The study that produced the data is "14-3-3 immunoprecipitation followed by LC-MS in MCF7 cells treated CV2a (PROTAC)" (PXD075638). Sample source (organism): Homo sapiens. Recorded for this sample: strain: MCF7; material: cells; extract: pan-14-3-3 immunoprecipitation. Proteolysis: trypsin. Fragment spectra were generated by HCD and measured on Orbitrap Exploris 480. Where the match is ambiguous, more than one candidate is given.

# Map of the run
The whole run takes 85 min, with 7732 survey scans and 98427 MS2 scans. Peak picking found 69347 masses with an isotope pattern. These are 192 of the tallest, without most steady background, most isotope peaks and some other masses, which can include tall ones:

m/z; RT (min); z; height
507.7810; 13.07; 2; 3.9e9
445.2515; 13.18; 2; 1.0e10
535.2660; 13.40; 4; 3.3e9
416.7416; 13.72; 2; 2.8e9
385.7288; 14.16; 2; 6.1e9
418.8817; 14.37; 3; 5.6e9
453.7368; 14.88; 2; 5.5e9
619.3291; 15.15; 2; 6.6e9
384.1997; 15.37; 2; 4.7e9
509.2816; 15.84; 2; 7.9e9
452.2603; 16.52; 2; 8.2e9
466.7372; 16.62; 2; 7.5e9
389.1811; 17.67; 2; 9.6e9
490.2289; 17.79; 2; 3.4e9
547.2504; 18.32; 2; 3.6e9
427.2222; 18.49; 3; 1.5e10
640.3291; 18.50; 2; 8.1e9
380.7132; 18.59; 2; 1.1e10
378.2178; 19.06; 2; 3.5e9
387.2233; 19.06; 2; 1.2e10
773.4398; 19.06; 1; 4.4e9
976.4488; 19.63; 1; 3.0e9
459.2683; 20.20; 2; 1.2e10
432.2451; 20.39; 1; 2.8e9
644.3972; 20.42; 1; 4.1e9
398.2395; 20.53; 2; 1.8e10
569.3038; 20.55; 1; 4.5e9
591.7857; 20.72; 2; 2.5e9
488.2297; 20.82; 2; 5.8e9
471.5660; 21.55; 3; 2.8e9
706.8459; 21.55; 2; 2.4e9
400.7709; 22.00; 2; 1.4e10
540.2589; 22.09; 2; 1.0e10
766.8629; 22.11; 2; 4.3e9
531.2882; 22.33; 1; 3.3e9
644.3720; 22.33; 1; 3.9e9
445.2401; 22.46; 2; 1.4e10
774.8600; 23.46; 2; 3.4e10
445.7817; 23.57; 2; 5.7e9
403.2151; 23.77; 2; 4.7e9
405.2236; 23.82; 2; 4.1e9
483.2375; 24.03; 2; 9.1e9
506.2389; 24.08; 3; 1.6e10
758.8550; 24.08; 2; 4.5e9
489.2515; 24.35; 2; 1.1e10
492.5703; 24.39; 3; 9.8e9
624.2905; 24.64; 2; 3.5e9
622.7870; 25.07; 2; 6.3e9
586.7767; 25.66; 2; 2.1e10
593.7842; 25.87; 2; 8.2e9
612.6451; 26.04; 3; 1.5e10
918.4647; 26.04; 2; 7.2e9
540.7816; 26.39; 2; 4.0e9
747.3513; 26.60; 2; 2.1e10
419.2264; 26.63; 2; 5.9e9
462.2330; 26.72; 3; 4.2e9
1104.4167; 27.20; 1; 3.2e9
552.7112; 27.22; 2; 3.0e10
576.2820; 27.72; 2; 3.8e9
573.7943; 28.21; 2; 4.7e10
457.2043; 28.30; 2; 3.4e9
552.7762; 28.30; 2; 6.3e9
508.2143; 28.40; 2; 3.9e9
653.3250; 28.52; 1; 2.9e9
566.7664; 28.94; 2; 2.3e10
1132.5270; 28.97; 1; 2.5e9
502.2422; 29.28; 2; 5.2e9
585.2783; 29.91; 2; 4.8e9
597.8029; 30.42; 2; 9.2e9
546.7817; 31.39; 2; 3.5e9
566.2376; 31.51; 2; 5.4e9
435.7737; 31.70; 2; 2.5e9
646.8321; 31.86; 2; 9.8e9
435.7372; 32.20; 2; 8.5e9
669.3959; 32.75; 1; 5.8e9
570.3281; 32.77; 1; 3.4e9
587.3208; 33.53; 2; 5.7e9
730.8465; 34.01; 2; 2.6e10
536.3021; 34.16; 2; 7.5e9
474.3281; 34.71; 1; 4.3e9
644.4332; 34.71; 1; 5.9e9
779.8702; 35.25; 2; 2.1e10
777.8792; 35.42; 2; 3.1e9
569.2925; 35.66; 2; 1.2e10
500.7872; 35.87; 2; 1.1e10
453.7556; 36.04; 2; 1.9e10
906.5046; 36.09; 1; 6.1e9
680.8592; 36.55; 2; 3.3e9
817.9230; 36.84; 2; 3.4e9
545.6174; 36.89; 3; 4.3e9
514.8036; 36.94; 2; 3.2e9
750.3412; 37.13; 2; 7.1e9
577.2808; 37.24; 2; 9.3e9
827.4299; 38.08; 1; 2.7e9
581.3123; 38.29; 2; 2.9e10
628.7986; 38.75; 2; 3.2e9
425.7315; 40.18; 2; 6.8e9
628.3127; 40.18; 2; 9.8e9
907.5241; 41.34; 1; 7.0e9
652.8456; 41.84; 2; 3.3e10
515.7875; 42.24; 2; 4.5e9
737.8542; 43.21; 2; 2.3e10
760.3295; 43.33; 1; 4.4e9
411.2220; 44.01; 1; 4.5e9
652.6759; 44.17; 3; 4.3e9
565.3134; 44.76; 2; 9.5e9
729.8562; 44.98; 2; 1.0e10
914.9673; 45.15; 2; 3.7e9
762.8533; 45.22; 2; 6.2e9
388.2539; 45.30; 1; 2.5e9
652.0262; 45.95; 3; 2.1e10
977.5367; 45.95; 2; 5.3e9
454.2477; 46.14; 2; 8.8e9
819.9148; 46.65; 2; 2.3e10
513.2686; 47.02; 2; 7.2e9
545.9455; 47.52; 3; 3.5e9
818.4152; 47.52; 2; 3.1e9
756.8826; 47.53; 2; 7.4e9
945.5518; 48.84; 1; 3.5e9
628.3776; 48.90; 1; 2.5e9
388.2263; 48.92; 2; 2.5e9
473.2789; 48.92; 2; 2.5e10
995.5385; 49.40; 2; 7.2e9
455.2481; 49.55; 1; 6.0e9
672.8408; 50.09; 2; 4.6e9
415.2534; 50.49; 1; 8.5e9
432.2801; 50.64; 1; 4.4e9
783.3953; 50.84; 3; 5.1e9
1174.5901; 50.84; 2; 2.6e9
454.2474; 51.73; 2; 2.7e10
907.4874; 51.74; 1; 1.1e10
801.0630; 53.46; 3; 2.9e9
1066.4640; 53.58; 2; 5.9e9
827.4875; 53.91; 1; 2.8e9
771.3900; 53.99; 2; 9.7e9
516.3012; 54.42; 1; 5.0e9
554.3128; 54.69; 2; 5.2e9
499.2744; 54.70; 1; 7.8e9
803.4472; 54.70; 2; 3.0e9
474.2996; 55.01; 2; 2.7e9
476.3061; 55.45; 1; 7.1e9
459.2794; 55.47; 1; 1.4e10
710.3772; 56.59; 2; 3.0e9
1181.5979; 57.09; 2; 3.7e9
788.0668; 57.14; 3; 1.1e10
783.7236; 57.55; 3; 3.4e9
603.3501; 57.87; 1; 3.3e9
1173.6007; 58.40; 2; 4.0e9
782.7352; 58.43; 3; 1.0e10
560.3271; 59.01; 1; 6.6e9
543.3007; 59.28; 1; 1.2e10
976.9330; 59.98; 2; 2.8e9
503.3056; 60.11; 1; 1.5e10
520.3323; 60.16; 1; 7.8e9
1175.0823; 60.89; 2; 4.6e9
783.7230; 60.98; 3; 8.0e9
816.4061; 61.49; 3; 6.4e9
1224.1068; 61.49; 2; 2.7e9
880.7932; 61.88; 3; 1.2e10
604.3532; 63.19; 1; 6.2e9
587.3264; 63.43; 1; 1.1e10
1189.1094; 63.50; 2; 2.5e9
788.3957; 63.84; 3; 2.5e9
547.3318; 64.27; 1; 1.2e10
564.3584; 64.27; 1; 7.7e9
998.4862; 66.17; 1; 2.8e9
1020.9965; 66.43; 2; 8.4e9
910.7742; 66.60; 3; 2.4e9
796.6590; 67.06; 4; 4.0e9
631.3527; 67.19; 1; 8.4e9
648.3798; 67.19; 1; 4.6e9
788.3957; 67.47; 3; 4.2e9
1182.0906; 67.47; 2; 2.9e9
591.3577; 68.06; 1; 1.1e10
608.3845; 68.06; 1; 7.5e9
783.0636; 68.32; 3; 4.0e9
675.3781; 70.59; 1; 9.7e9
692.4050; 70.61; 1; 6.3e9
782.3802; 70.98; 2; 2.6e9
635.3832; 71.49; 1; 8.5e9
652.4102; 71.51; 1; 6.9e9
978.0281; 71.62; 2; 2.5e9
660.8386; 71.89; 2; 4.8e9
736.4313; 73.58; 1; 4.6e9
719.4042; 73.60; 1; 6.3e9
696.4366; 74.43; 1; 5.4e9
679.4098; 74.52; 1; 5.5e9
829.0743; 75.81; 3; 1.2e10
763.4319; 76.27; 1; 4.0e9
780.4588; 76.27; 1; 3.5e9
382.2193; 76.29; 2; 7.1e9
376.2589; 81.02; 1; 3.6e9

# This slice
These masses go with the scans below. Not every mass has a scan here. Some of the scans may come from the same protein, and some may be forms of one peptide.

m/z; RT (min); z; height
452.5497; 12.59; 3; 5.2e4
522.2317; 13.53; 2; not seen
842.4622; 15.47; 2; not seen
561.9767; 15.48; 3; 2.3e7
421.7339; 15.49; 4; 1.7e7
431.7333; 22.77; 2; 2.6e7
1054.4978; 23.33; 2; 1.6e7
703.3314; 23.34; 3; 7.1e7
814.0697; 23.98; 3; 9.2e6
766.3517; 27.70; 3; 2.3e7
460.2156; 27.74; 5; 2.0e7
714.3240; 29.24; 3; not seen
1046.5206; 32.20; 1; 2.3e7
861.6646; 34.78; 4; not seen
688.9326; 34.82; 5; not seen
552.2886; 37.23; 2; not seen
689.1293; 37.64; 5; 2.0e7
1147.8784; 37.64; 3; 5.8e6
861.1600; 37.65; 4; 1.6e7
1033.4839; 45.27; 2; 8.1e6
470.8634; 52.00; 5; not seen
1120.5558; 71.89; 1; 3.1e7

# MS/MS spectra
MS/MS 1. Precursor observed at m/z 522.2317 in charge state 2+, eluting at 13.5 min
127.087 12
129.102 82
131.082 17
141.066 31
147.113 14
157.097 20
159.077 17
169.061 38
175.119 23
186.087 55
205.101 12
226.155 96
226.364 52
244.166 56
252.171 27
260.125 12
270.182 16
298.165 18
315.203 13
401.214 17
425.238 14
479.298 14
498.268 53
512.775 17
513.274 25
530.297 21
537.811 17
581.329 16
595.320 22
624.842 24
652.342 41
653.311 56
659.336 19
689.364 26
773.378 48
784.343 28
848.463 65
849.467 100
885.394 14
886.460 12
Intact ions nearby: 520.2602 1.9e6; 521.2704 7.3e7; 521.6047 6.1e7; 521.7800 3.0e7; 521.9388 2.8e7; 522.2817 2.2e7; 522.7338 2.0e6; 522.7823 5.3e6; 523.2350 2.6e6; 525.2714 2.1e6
Fragment annotation:
a2: 131.082
b2-H2O: 141.066
b2: 159.077
y1: 175.119
b3: 260.125
y7: 784.343
y8: 885.394
Rank 1: SATMGNSYGR (90%)
Probable second peptide in the scan: ANESSPKPVGPPPER [z=3] - b2 186.087, y3 401.214, y4 498.268, y5 595.320, y6 652.342, y8 848.463

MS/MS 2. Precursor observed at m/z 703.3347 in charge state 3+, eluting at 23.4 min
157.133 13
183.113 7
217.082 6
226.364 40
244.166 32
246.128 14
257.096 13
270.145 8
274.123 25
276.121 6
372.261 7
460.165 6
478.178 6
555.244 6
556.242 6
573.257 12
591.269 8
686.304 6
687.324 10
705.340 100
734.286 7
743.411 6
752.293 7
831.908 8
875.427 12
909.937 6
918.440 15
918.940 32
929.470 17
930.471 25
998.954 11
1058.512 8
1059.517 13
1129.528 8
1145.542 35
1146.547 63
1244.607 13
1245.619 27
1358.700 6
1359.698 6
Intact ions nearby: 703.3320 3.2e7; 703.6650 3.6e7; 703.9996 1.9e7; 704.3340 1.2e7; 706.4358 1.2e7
Fragment annotation:
y2: 244.166
a2: 246.128
b2: 274.123
y3: 372.261
y6: 743.411
y8: 929.470
y9: 1058.512
y10: 1145.542
y11: 1244.607
Rank 1: LC[Carbamidomethyl]SSSDTLVSEGEENQKPK (90%)

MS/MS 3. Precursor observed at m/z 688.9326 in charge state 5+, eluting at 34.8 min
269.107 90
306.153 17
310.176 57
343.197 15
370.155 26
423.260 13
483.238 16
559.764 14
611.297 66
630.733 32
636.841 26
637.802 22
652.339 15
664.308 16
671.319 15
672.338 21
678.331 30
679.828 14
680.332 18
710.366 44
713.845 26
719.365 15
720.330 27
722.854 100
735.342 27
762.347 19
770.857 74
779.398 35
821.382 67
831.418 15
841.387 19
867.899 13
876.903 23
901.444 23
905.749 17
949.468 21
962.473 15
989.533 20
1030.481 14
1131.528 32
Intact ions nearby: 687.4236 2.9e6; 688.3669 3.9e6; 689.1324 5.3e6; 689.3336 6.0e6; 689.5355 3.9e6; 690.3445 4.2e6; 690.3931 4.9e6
Fragment annotation:
b2: 269.107
b5++: 306.153
y2: 310.176
internal TLQ: 343.197
b3: 370.155
y3: 423.260
b4: 483.238
b5: 611.297
b11++: 637.802
internal PENHSV: 664.308
b12-H2O++: 678.331
b6: 710.366
b13-H2O++: 713.845
y12++: 720.330
b13++: 722.854
y13-NH3++: 762.347
y13++: 770.857
b14++: 779.398
y14++: 821.382
y15-NH3++: 876.903
y7: 901.444
y8: 1030.481
y9: 1131.528
Rank 1: MHTLQVPENHSVALNQTTNGHTESNNYIYK (99%)

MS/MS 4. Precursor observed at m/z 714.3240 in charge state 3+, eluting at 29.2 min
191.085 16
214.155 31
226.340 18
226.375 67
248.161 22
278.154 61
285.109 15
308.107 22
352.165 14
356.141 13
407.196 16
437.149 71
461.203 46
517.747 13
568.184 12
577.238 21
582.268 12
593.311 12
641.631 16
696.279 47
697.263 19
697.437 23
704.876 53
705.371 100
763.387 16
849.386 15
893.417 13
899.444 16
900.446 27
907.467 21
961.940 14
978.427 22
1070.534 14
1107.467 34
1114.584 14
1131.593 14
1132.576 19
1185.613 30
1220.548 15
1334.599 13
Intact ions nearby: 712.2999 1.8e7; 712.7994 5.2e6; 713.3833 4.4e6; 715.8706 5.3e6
Fragment annotation:
a2: 191.085
y2: 248.161
b3: 356.141
b8++: 461.203
b9++: 517.747
b10++: 582.268
y16+++: 641.631
y7: 849.386
y15++: 893.417
y16++: 961.940
y8: 978.427
y9: 1107.467
y10: 1220.548
y11: 1334.599
Rank 1: SMHNVTHNLEEDEEEVTK (90%)

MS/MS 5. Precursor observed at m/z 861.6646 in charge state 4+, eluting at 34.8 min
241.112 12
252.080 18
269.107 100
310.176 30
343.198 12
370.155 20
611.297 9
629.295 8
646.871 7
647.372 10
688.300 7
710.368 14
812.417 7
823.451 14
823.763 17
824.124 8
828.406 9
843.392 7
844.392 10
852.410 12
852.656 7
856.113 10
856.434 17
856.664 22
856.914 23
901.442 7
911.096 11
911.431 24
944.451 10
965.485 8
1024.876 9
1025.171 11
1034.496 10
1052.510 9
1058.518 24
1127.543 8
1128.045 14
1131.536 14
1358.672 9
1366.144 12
Fragment annotation:
a2: 241.112
b2: 269.107
y2: 310.176
internal TLQ: 343.198
b3: 370.155
b5: 611.297
b11-NH3++: 629.295
b6: 710.368
parent-NH3++++: 856.664
parent-NH3++++ 13C: 856.914
y7: 901.442
y24+++: 911.096
y24+++ 13C: 911.431
y18++: 1034.496
b19++: 1058.518
y20++: 1127.543
y20++ 13C: 1128.045
y9: 1131.536
y24++: 1366.144
Rank 1: MHTLQVPENHSVALNQTTNGHTESNNYIYK isolated at M+3 (90%)

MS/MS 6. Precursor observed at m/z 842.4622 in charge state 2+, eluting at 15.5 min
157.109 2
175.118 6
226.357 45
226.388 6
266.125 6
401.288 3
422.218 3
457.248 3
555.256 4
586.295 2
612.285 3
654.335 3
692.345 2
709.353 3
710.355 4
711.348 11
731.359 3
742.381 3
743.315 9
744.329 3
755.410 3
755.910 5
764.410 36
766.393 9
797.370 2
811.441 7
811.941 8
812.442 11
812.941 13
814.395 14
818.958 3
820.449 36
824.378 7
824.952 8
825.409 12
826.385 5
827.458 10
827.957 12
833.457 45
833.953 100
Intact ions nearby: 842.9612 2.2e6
Fragment annotation:
y1-H2O: 157.109
y1: 175.118
y3: 401.288
b14++: 755.410
y14-NH3++: 755.910
y14++: 764.410
parent-H2O++: 833.457
parent-NH3++: 833.953
Rank 1: RPTSSPRPTSSELLR (60%)

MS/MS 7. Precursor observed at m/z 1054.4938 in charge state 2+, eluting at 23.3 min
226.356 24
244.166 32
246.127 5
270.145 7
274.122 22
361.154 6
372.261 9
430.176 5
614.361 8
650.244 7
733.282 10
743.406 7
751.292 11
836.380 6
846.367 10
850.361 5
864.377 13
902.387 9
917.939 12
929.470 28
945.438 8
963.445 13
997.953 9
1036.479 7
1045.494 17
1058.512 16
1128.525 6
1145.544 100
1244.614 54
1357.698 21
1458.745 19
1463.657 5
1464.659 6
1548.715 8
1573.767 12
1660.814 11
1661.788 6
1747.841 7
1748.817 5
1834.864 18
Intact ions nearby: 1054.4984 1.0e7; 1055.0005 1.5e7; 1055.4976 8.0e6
The same neutral mass as scan 2, in a different charge state and at about the same time. Recurring here: scan 2's b2, y2, y3, y6, y8, y9, y10 and y11.
Fragment annotation:
y2: 244.166
a2: 246.127
b2: 274.122
b3: 361.154
y3: 372.261
b4-H2O: 430.176
y5: 614.361
b6: 650.244
b7-H2O: 733.282
y6: 743.406
b7: 751.292
a8: 836.380
b8-H2O: 846.367
b8: 864.377
y17++: 917.939
y8: 929.470
b9-H2O: 945.438
b9: 963.445
y18++: 997.953
parent-H2O++: 1045.494
y9: 1058.512
y10-NH3: 1128.525
y10: 1145.544
y11: 1244.614
y12: 1357.698
y13: 1458.745
y14: 1573.767
y15: 1660.814
y16: 1747.841
y17: 1834.864
Rank 1: LC[Carbamidomethyl]SSSDTLVSEGEENQKPK (99%)

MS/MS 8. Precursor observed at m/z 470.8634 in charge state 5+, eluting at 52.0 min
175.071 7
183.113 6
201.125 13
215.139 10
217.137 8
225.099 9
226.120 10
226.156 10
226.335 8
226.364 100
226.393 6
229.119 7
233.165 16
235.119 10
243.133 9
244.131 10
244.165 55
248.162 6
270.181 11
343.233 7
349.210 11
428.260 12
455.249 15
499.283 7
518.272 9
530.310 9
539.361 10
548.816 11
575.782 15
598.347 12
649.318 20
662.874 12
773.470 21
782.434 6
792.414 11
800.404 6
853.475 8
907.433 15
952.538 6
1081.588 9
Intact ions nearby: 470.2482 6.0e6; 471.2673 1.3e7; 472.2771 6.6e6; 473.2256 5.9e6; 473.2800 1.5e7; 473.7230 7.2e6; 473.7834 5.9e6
Fragment annotation:
a2: 201.125
y2-H2O: 226.156
b2: 229.119
y2: 244.165
y5++: 270.181
y3: 343.233
y9++: 499.283
internal PHPVV: 530.310
y5: 539.361
y10++: 548.816
y11++: 598.347
y12++: 662.874
y7: 773.470
b7: 782.434
Rank 1: LDKPLTNMLEVVSHPHPVVPK (99%)

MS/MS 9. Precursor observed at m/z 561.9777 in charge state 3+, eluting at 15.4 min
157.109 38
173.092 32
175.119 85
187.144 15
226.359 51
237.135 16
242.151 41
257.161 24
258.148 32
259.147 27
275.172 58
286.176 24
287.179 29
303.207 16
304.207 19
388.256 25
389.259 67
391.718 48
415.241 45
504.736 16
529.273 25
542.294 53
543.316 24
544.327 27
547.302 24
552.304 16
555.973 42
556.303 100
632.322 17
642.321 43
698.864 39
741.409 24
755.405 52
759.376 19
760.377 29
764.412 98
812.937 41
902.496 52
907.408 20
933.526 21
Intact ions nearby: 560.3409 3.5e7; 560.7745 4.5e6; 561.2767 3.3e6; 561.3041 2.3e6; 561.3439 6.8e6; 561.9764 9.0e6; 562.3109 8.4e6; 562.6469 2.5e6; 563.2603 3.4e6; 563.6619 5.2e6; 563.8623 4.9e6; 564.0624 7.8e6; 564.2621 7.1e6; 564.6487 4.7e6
Fragment annotation:
y1-H2O: 157.109
y1: 175.119
b2-NH3: 237.135
b7++: 391.718
b5: 529.273
parent-H2O+++: 555.973
parent-NH3+++: 556.303
b12++: 642.321
b13++: 698.864
b14++: 755.405
y14++: 764.412
y8: 902.496
Rank 1: RPTSSPRPTSSELLR (90%)

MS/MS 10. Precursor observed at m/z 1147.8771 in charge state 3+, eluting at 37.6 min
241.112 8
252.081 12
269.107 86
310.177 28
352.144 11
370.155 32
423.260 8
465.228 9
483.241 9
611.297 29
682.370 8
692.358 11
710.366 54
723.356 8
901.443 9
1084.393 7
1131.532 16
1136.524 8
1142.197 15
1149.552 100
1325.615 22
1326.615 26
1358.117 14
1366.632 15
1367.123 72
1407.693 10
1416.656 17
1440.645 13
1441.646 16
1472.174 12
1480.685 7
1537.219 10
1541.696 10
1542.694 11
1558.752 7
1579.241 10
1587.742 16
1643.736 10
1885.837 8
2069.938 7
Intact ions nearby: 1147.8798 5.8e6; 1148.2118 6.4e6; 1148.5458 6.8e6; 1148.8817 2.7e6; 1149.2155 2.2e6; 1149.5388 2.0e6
Relative to scan 3, the neutral mass is about 0.98 Da heavier. Shared peaks include scan 3's b3, b4, b5, b6, y2, y3, y7 and y9.
Fragment annotation:
a2: 241.112
b2: 269.107
y2: 310.177
b3-H2O: 352.144
b3: 370.155
y3: 423.260
b4-H2O: 465.228
b4: 483.241
b5: 611.297
a6: 682.370
b6-H2O: 692.358
b6: 710.366
y7: 901.443
y9: 1131.532
parent-NH3+++: 1142.197
y11: 1325.615
y11 13C: 1326.615
y24-NH3++: 1358.117
y24++: 1366.632
y12: 1440.645
y12 13C: 1441.646
y13: 1541.696
y13 13C: 1542.694
Rank 1: MHTLQVPENHSVALNQTTN[Deamidated]GHTESNNYIYK (85%)

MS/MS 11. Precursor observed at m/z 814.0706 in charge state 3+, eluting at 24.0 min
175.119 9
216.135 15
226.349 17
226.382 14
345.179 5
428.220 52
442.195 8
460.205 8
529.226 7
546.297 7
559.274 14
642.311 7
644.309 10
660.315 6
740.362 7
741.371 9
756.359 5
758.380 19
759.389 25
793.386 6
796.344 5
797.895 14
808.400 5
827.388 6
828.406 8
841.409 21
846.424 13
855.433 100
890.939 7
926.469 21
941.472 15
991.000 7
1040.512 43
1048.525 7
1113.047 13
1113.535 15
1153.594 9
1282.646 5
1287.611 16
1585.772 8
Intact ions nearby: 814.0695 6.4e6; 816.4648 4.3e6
Fragment annotation:
y1: 175.119
b2: 216.135
b3: 345.179
y7++: 428.220
b4-H2O: 442.195
b4: 460.205
y4: 546.297
b5: 559.274
b6-H2O: 642.311
b12++: 644.309
b6: 660.315
y6-H2O: 740.362
b7-H2O: 741.371
y6: 758.380
b7: 759.389
b15++: 793.386
y14++: 797.895
parent-NH3+++: 808.400
b8-H2O: 828.406
y15++: 841.409
b8: 846.424
y7: 855.433
y16++: 890.939
y8: 926.469
y17++: 941.472
y18++: 991.000
y9: 1040.512
y19++: 1048.525
y20++: 1113.047
y10: 1153.594
y11: 1282.646
b12: 1287.611
b15: 1585.772
Rank 1: SKEDVTVSPSQEINAPPDENKR (99%)

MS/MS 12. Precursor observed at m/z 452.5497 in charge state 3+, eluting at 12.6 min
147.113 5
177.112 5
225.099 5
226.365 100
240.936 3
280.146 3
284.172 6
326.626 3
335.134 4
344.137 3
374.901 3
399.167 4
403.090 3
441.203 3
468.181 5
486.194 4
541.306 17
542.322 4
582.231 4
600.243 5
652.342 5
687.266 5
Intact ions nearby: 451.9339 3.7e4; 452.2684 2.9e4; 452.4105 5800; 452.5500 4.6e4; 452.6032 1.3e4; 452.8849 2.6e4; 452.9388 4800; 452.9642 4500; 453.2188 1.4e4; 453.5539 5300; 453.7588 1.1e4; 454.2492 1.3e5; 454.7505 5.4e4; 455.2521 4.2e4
Fragment annotation:
y1: 147.113
b2: 225.099
y2: 284.172
b7-H2O++: 335.134
b7++: 344.137
b4: 399.167
b5-H2O: 468.181
b5: 486.194
y5: 541.306
b6-H2O: 582.231
b6: 600.243
y6-NH3: 652.342
b7: 687.266
Rank 1: HSSSSNSQGSIHK (99%)

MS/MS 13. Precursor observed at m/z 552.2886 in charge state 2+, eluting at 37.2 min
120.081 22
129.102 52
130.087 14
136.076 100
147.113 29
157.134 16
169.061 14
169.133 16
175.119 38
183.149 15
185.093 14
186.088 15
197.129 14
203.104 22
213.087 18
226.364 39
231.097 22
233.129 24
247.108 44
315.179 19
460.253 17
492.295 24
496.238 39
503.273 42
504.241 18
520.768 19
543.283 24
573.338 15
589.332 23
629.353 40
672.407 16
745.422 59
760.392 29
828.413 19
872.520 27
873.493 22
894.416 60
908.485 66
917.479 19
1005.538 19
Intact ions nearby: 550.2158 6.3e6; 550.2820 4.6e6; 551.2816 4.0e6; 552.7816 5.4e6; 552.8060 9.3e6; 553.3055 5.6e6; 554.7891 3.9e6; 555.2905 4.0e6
Fragment annotation:
imm F: 120.081
y1: 175.119
a2: 203.104
b2-H2O: 213.087
b2: 231.097
y5++: 315.179
y4: 492.295
parent-H2O++: 543.283
y5: 629.353
y6: 760.392
Rank 1: ETLMHFAVR (99%)
Probable second peptide in the scan: TESLVIPSTR [z=2] - y4 460.253, y5 573.338, y6 672.407, y8 872.520

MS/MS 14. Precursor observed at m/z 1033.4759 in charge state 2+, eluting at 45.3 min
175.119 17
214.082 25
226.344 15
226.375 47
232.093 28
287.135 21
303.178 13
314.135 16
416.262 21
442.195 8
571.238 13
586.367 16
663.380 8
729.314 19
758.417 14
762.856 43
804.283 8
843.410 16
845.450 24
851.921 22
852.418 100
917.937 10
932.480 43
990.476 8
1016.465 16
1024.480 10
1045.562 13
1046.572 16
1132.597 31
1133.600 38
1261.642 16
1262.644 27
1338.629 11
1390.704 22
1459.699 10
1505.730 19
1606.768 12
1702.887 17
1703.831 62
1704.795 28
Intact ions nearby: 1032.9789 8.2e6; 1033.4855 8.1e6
Fragment annotation:
y1: 175.119
b3-H2O: 214.082
b3: 232.093
y2: 303.178
internal PTD: 314.135
y3: 416.262
y5: 586.367
y7: 758.417
y16-H2O++: 843.410
y8: 845.450
y16++: 852.418
y17++: 917.937
y9: 932.480
parent-H2O++: 1024.480
y10: 1045.562
y10 13C: 1046.572
y11: 1132.597
y11 13C: 1133.600
y12: 1261.642
y13: 1390.704
y14: 1505.730
y15: 1606.768
y16: 1703.831
Rank 1: SSGMPTDQ[Deamidated]ESLSSGDAVLQR (98%)

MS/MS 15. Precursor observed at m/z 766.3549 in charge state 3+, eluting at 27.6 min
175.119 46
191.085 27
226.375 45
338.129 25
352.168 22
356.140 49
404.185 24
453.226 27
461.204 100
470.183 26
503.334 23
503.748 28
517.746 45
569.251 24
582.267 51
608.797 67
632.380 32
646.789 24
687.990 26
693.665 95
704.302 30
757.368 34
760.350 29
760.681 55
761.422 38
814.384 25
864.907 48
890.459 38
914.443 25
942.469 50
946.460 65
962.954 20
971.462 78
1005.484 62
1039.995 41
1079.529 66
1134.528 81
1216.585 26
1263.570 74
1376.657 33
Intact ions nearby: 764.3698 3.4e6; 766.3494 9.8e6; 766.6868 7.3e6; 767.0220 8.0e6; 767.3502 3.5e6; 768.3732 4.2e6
Relative to scan 4, this peptide measures about 156.09 Da heavier. Shared peaks include that scan's b3, b8++, b9++ and b10++. Moved by the same mass, divided by the ion's charge: that scan's y7 to 1005.484 (y8 here), y8 to 1134.528 (y9 here), y9 to 1263.570 (y10 here), y10 to 1376.657 (y11 here), y15++ to 971.462 (y16++ here).
Fragment annotation:
y1: 175.119
a2: 191.085
b3-H2O: 338.129
b3: 356.140
b7++: 404.185
b8++: 461.204
b4: 470.183
y4: 503.334
b9++: 517.746
b5: 569.251
b10++: 582.267
b11++: 646.789
y17+++: 693.665
b12++: 704.302
parent-H2O+++: 760.350
parent-NH3+++: 760.681
y6: 761.422
y13++: 814.384
y14++: 864.907
y7: 890.459
y15++: 914.443
y16-NH3++: 962.954
y16++: 971.462
y8: 1005.484
y17++: 1039.995
y9: 1134.528
y10: 1263.570
y11: 1376.657
Rank 1: SMHNVTHNLEEDEEEVTKR (99%)

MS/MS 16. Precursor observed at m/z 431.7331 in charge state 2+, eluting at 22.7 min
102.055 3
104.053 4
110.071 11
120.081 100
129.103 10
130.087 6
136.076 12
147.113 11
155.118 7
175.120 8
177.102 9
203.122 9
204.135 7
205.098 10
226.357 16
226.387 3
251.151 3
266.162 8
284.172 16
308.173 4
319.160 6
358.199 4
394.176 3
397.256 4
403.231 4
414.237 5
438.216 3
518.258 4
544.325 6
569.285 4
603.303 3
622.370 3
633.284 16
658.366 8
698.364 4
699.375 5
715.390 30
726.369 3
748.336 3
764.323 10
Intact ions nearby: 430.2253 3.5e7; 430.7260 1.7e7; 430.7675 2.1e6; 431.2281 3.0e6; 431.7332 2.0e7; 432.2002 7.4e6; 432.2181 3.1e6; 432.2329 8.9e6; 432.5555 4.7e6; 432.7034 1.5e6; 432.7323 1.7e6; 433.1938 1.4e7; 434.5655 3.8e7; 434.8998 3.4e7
Fragment annotation:
imm H: 110.071
imm F: 120.081
y1-H2O: 129.103
y1-NH3: 130.087
y1: 147.113
a2: 177.102
b2: 205.098
internal IH: 251.151
y2-H2O: 266.162
y2: 284.172
y6++: 358.199
y3: 397.256
y4: 544.325
y5: 658.366
y6-NH3: 698.364
y6: 715.390
Rank 1: FGNFIHK (99%)

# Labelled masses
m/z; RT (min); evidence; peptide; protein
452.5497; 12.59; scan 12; HSSSSNSQGSIHK; FAM83B
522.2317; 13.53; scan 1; SATMGNSYGR; FAM83B
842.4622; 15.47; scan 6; RPTSSPRPTSSELLR (uncertain); FAM83B, if the peptide is right
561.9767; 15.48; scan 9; RPTSSPRPTSSELLR; FAM83B
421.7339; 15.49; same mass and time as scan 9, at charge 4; RPTSSPRPTSSELLR; FAM83B
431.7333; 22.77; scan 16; FGNFIHK; FAM83B
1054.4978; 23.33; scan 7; LC[Carbamidomethyl]SSSDTLVSEGEENQKPK; FAM83B
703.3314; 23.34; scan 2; LC[Carbamidomethyl]SSSDTLVSEGEENQKPK; FAM83B
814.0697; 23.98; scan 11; SKEDVTVSPSQEINAPPDENKR; FAM83B
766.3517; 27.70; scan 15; SMHNVTHNLEEDEEEVTKR; FAM83B
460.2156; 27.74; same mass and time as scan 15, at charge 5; SMHNVTHNLEEDEEEVTKR; FAM83B
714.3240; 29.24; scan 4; SMHNVTHNLEEDEEEVTK; FAM83B
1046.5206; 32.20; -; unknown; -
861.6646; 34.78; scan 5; MHTLQVPENHSVALNQTTNGHTESNNYIYK isolated at M+3; FAM83B
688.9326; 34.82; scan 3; MHTLQVPENHSVALNQTTNGHTESNNYIYK; FAM83B
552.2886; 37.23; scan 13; ETLMHFAVR; AKAP13
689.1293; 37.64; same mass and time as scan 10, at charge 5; MHTLQVPENHSVALNQTTN[Deamidated]GHTESNNYIYK; FAM83B
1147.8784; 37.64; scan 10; MHTLQVPENHSVALNQTTN[Deamidated]GHTESNNYIYK; FAM83B
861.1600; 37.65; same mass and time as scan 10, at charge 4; MHTLQVPENHSVALNQTTN[Deamidated]GHTESNNYIYK; FAM83B
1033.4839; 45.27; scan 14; SSGMPTDQ[Deamidated]ESLSSGDAVLQR; AKAP13
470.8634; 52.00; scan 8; LDKPLTNMLEVVSHPHPVVPK; AKAP13
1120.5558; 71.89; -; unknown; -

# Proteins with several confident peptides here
- Scans 1, 2, 3, 4, 5, 7, 9, 10, 11, 12, 15 and 16: 9 peptides of Protein FAM83B (FAM83B, Q5T0W9). These scans cover residues 611-640, 709-727, 800-818, 832-866, 911-925, 965-974 and 1003-1009 of its 1011 residues. Scan 6 may belong here too.
- Scans 8, 13 and 14: 3 peptides of A-kinase anchor protein 13 (AKAP13, Q12802). These scans cover residues 165-173, 429-448 and 748-768 of its 2813 residues.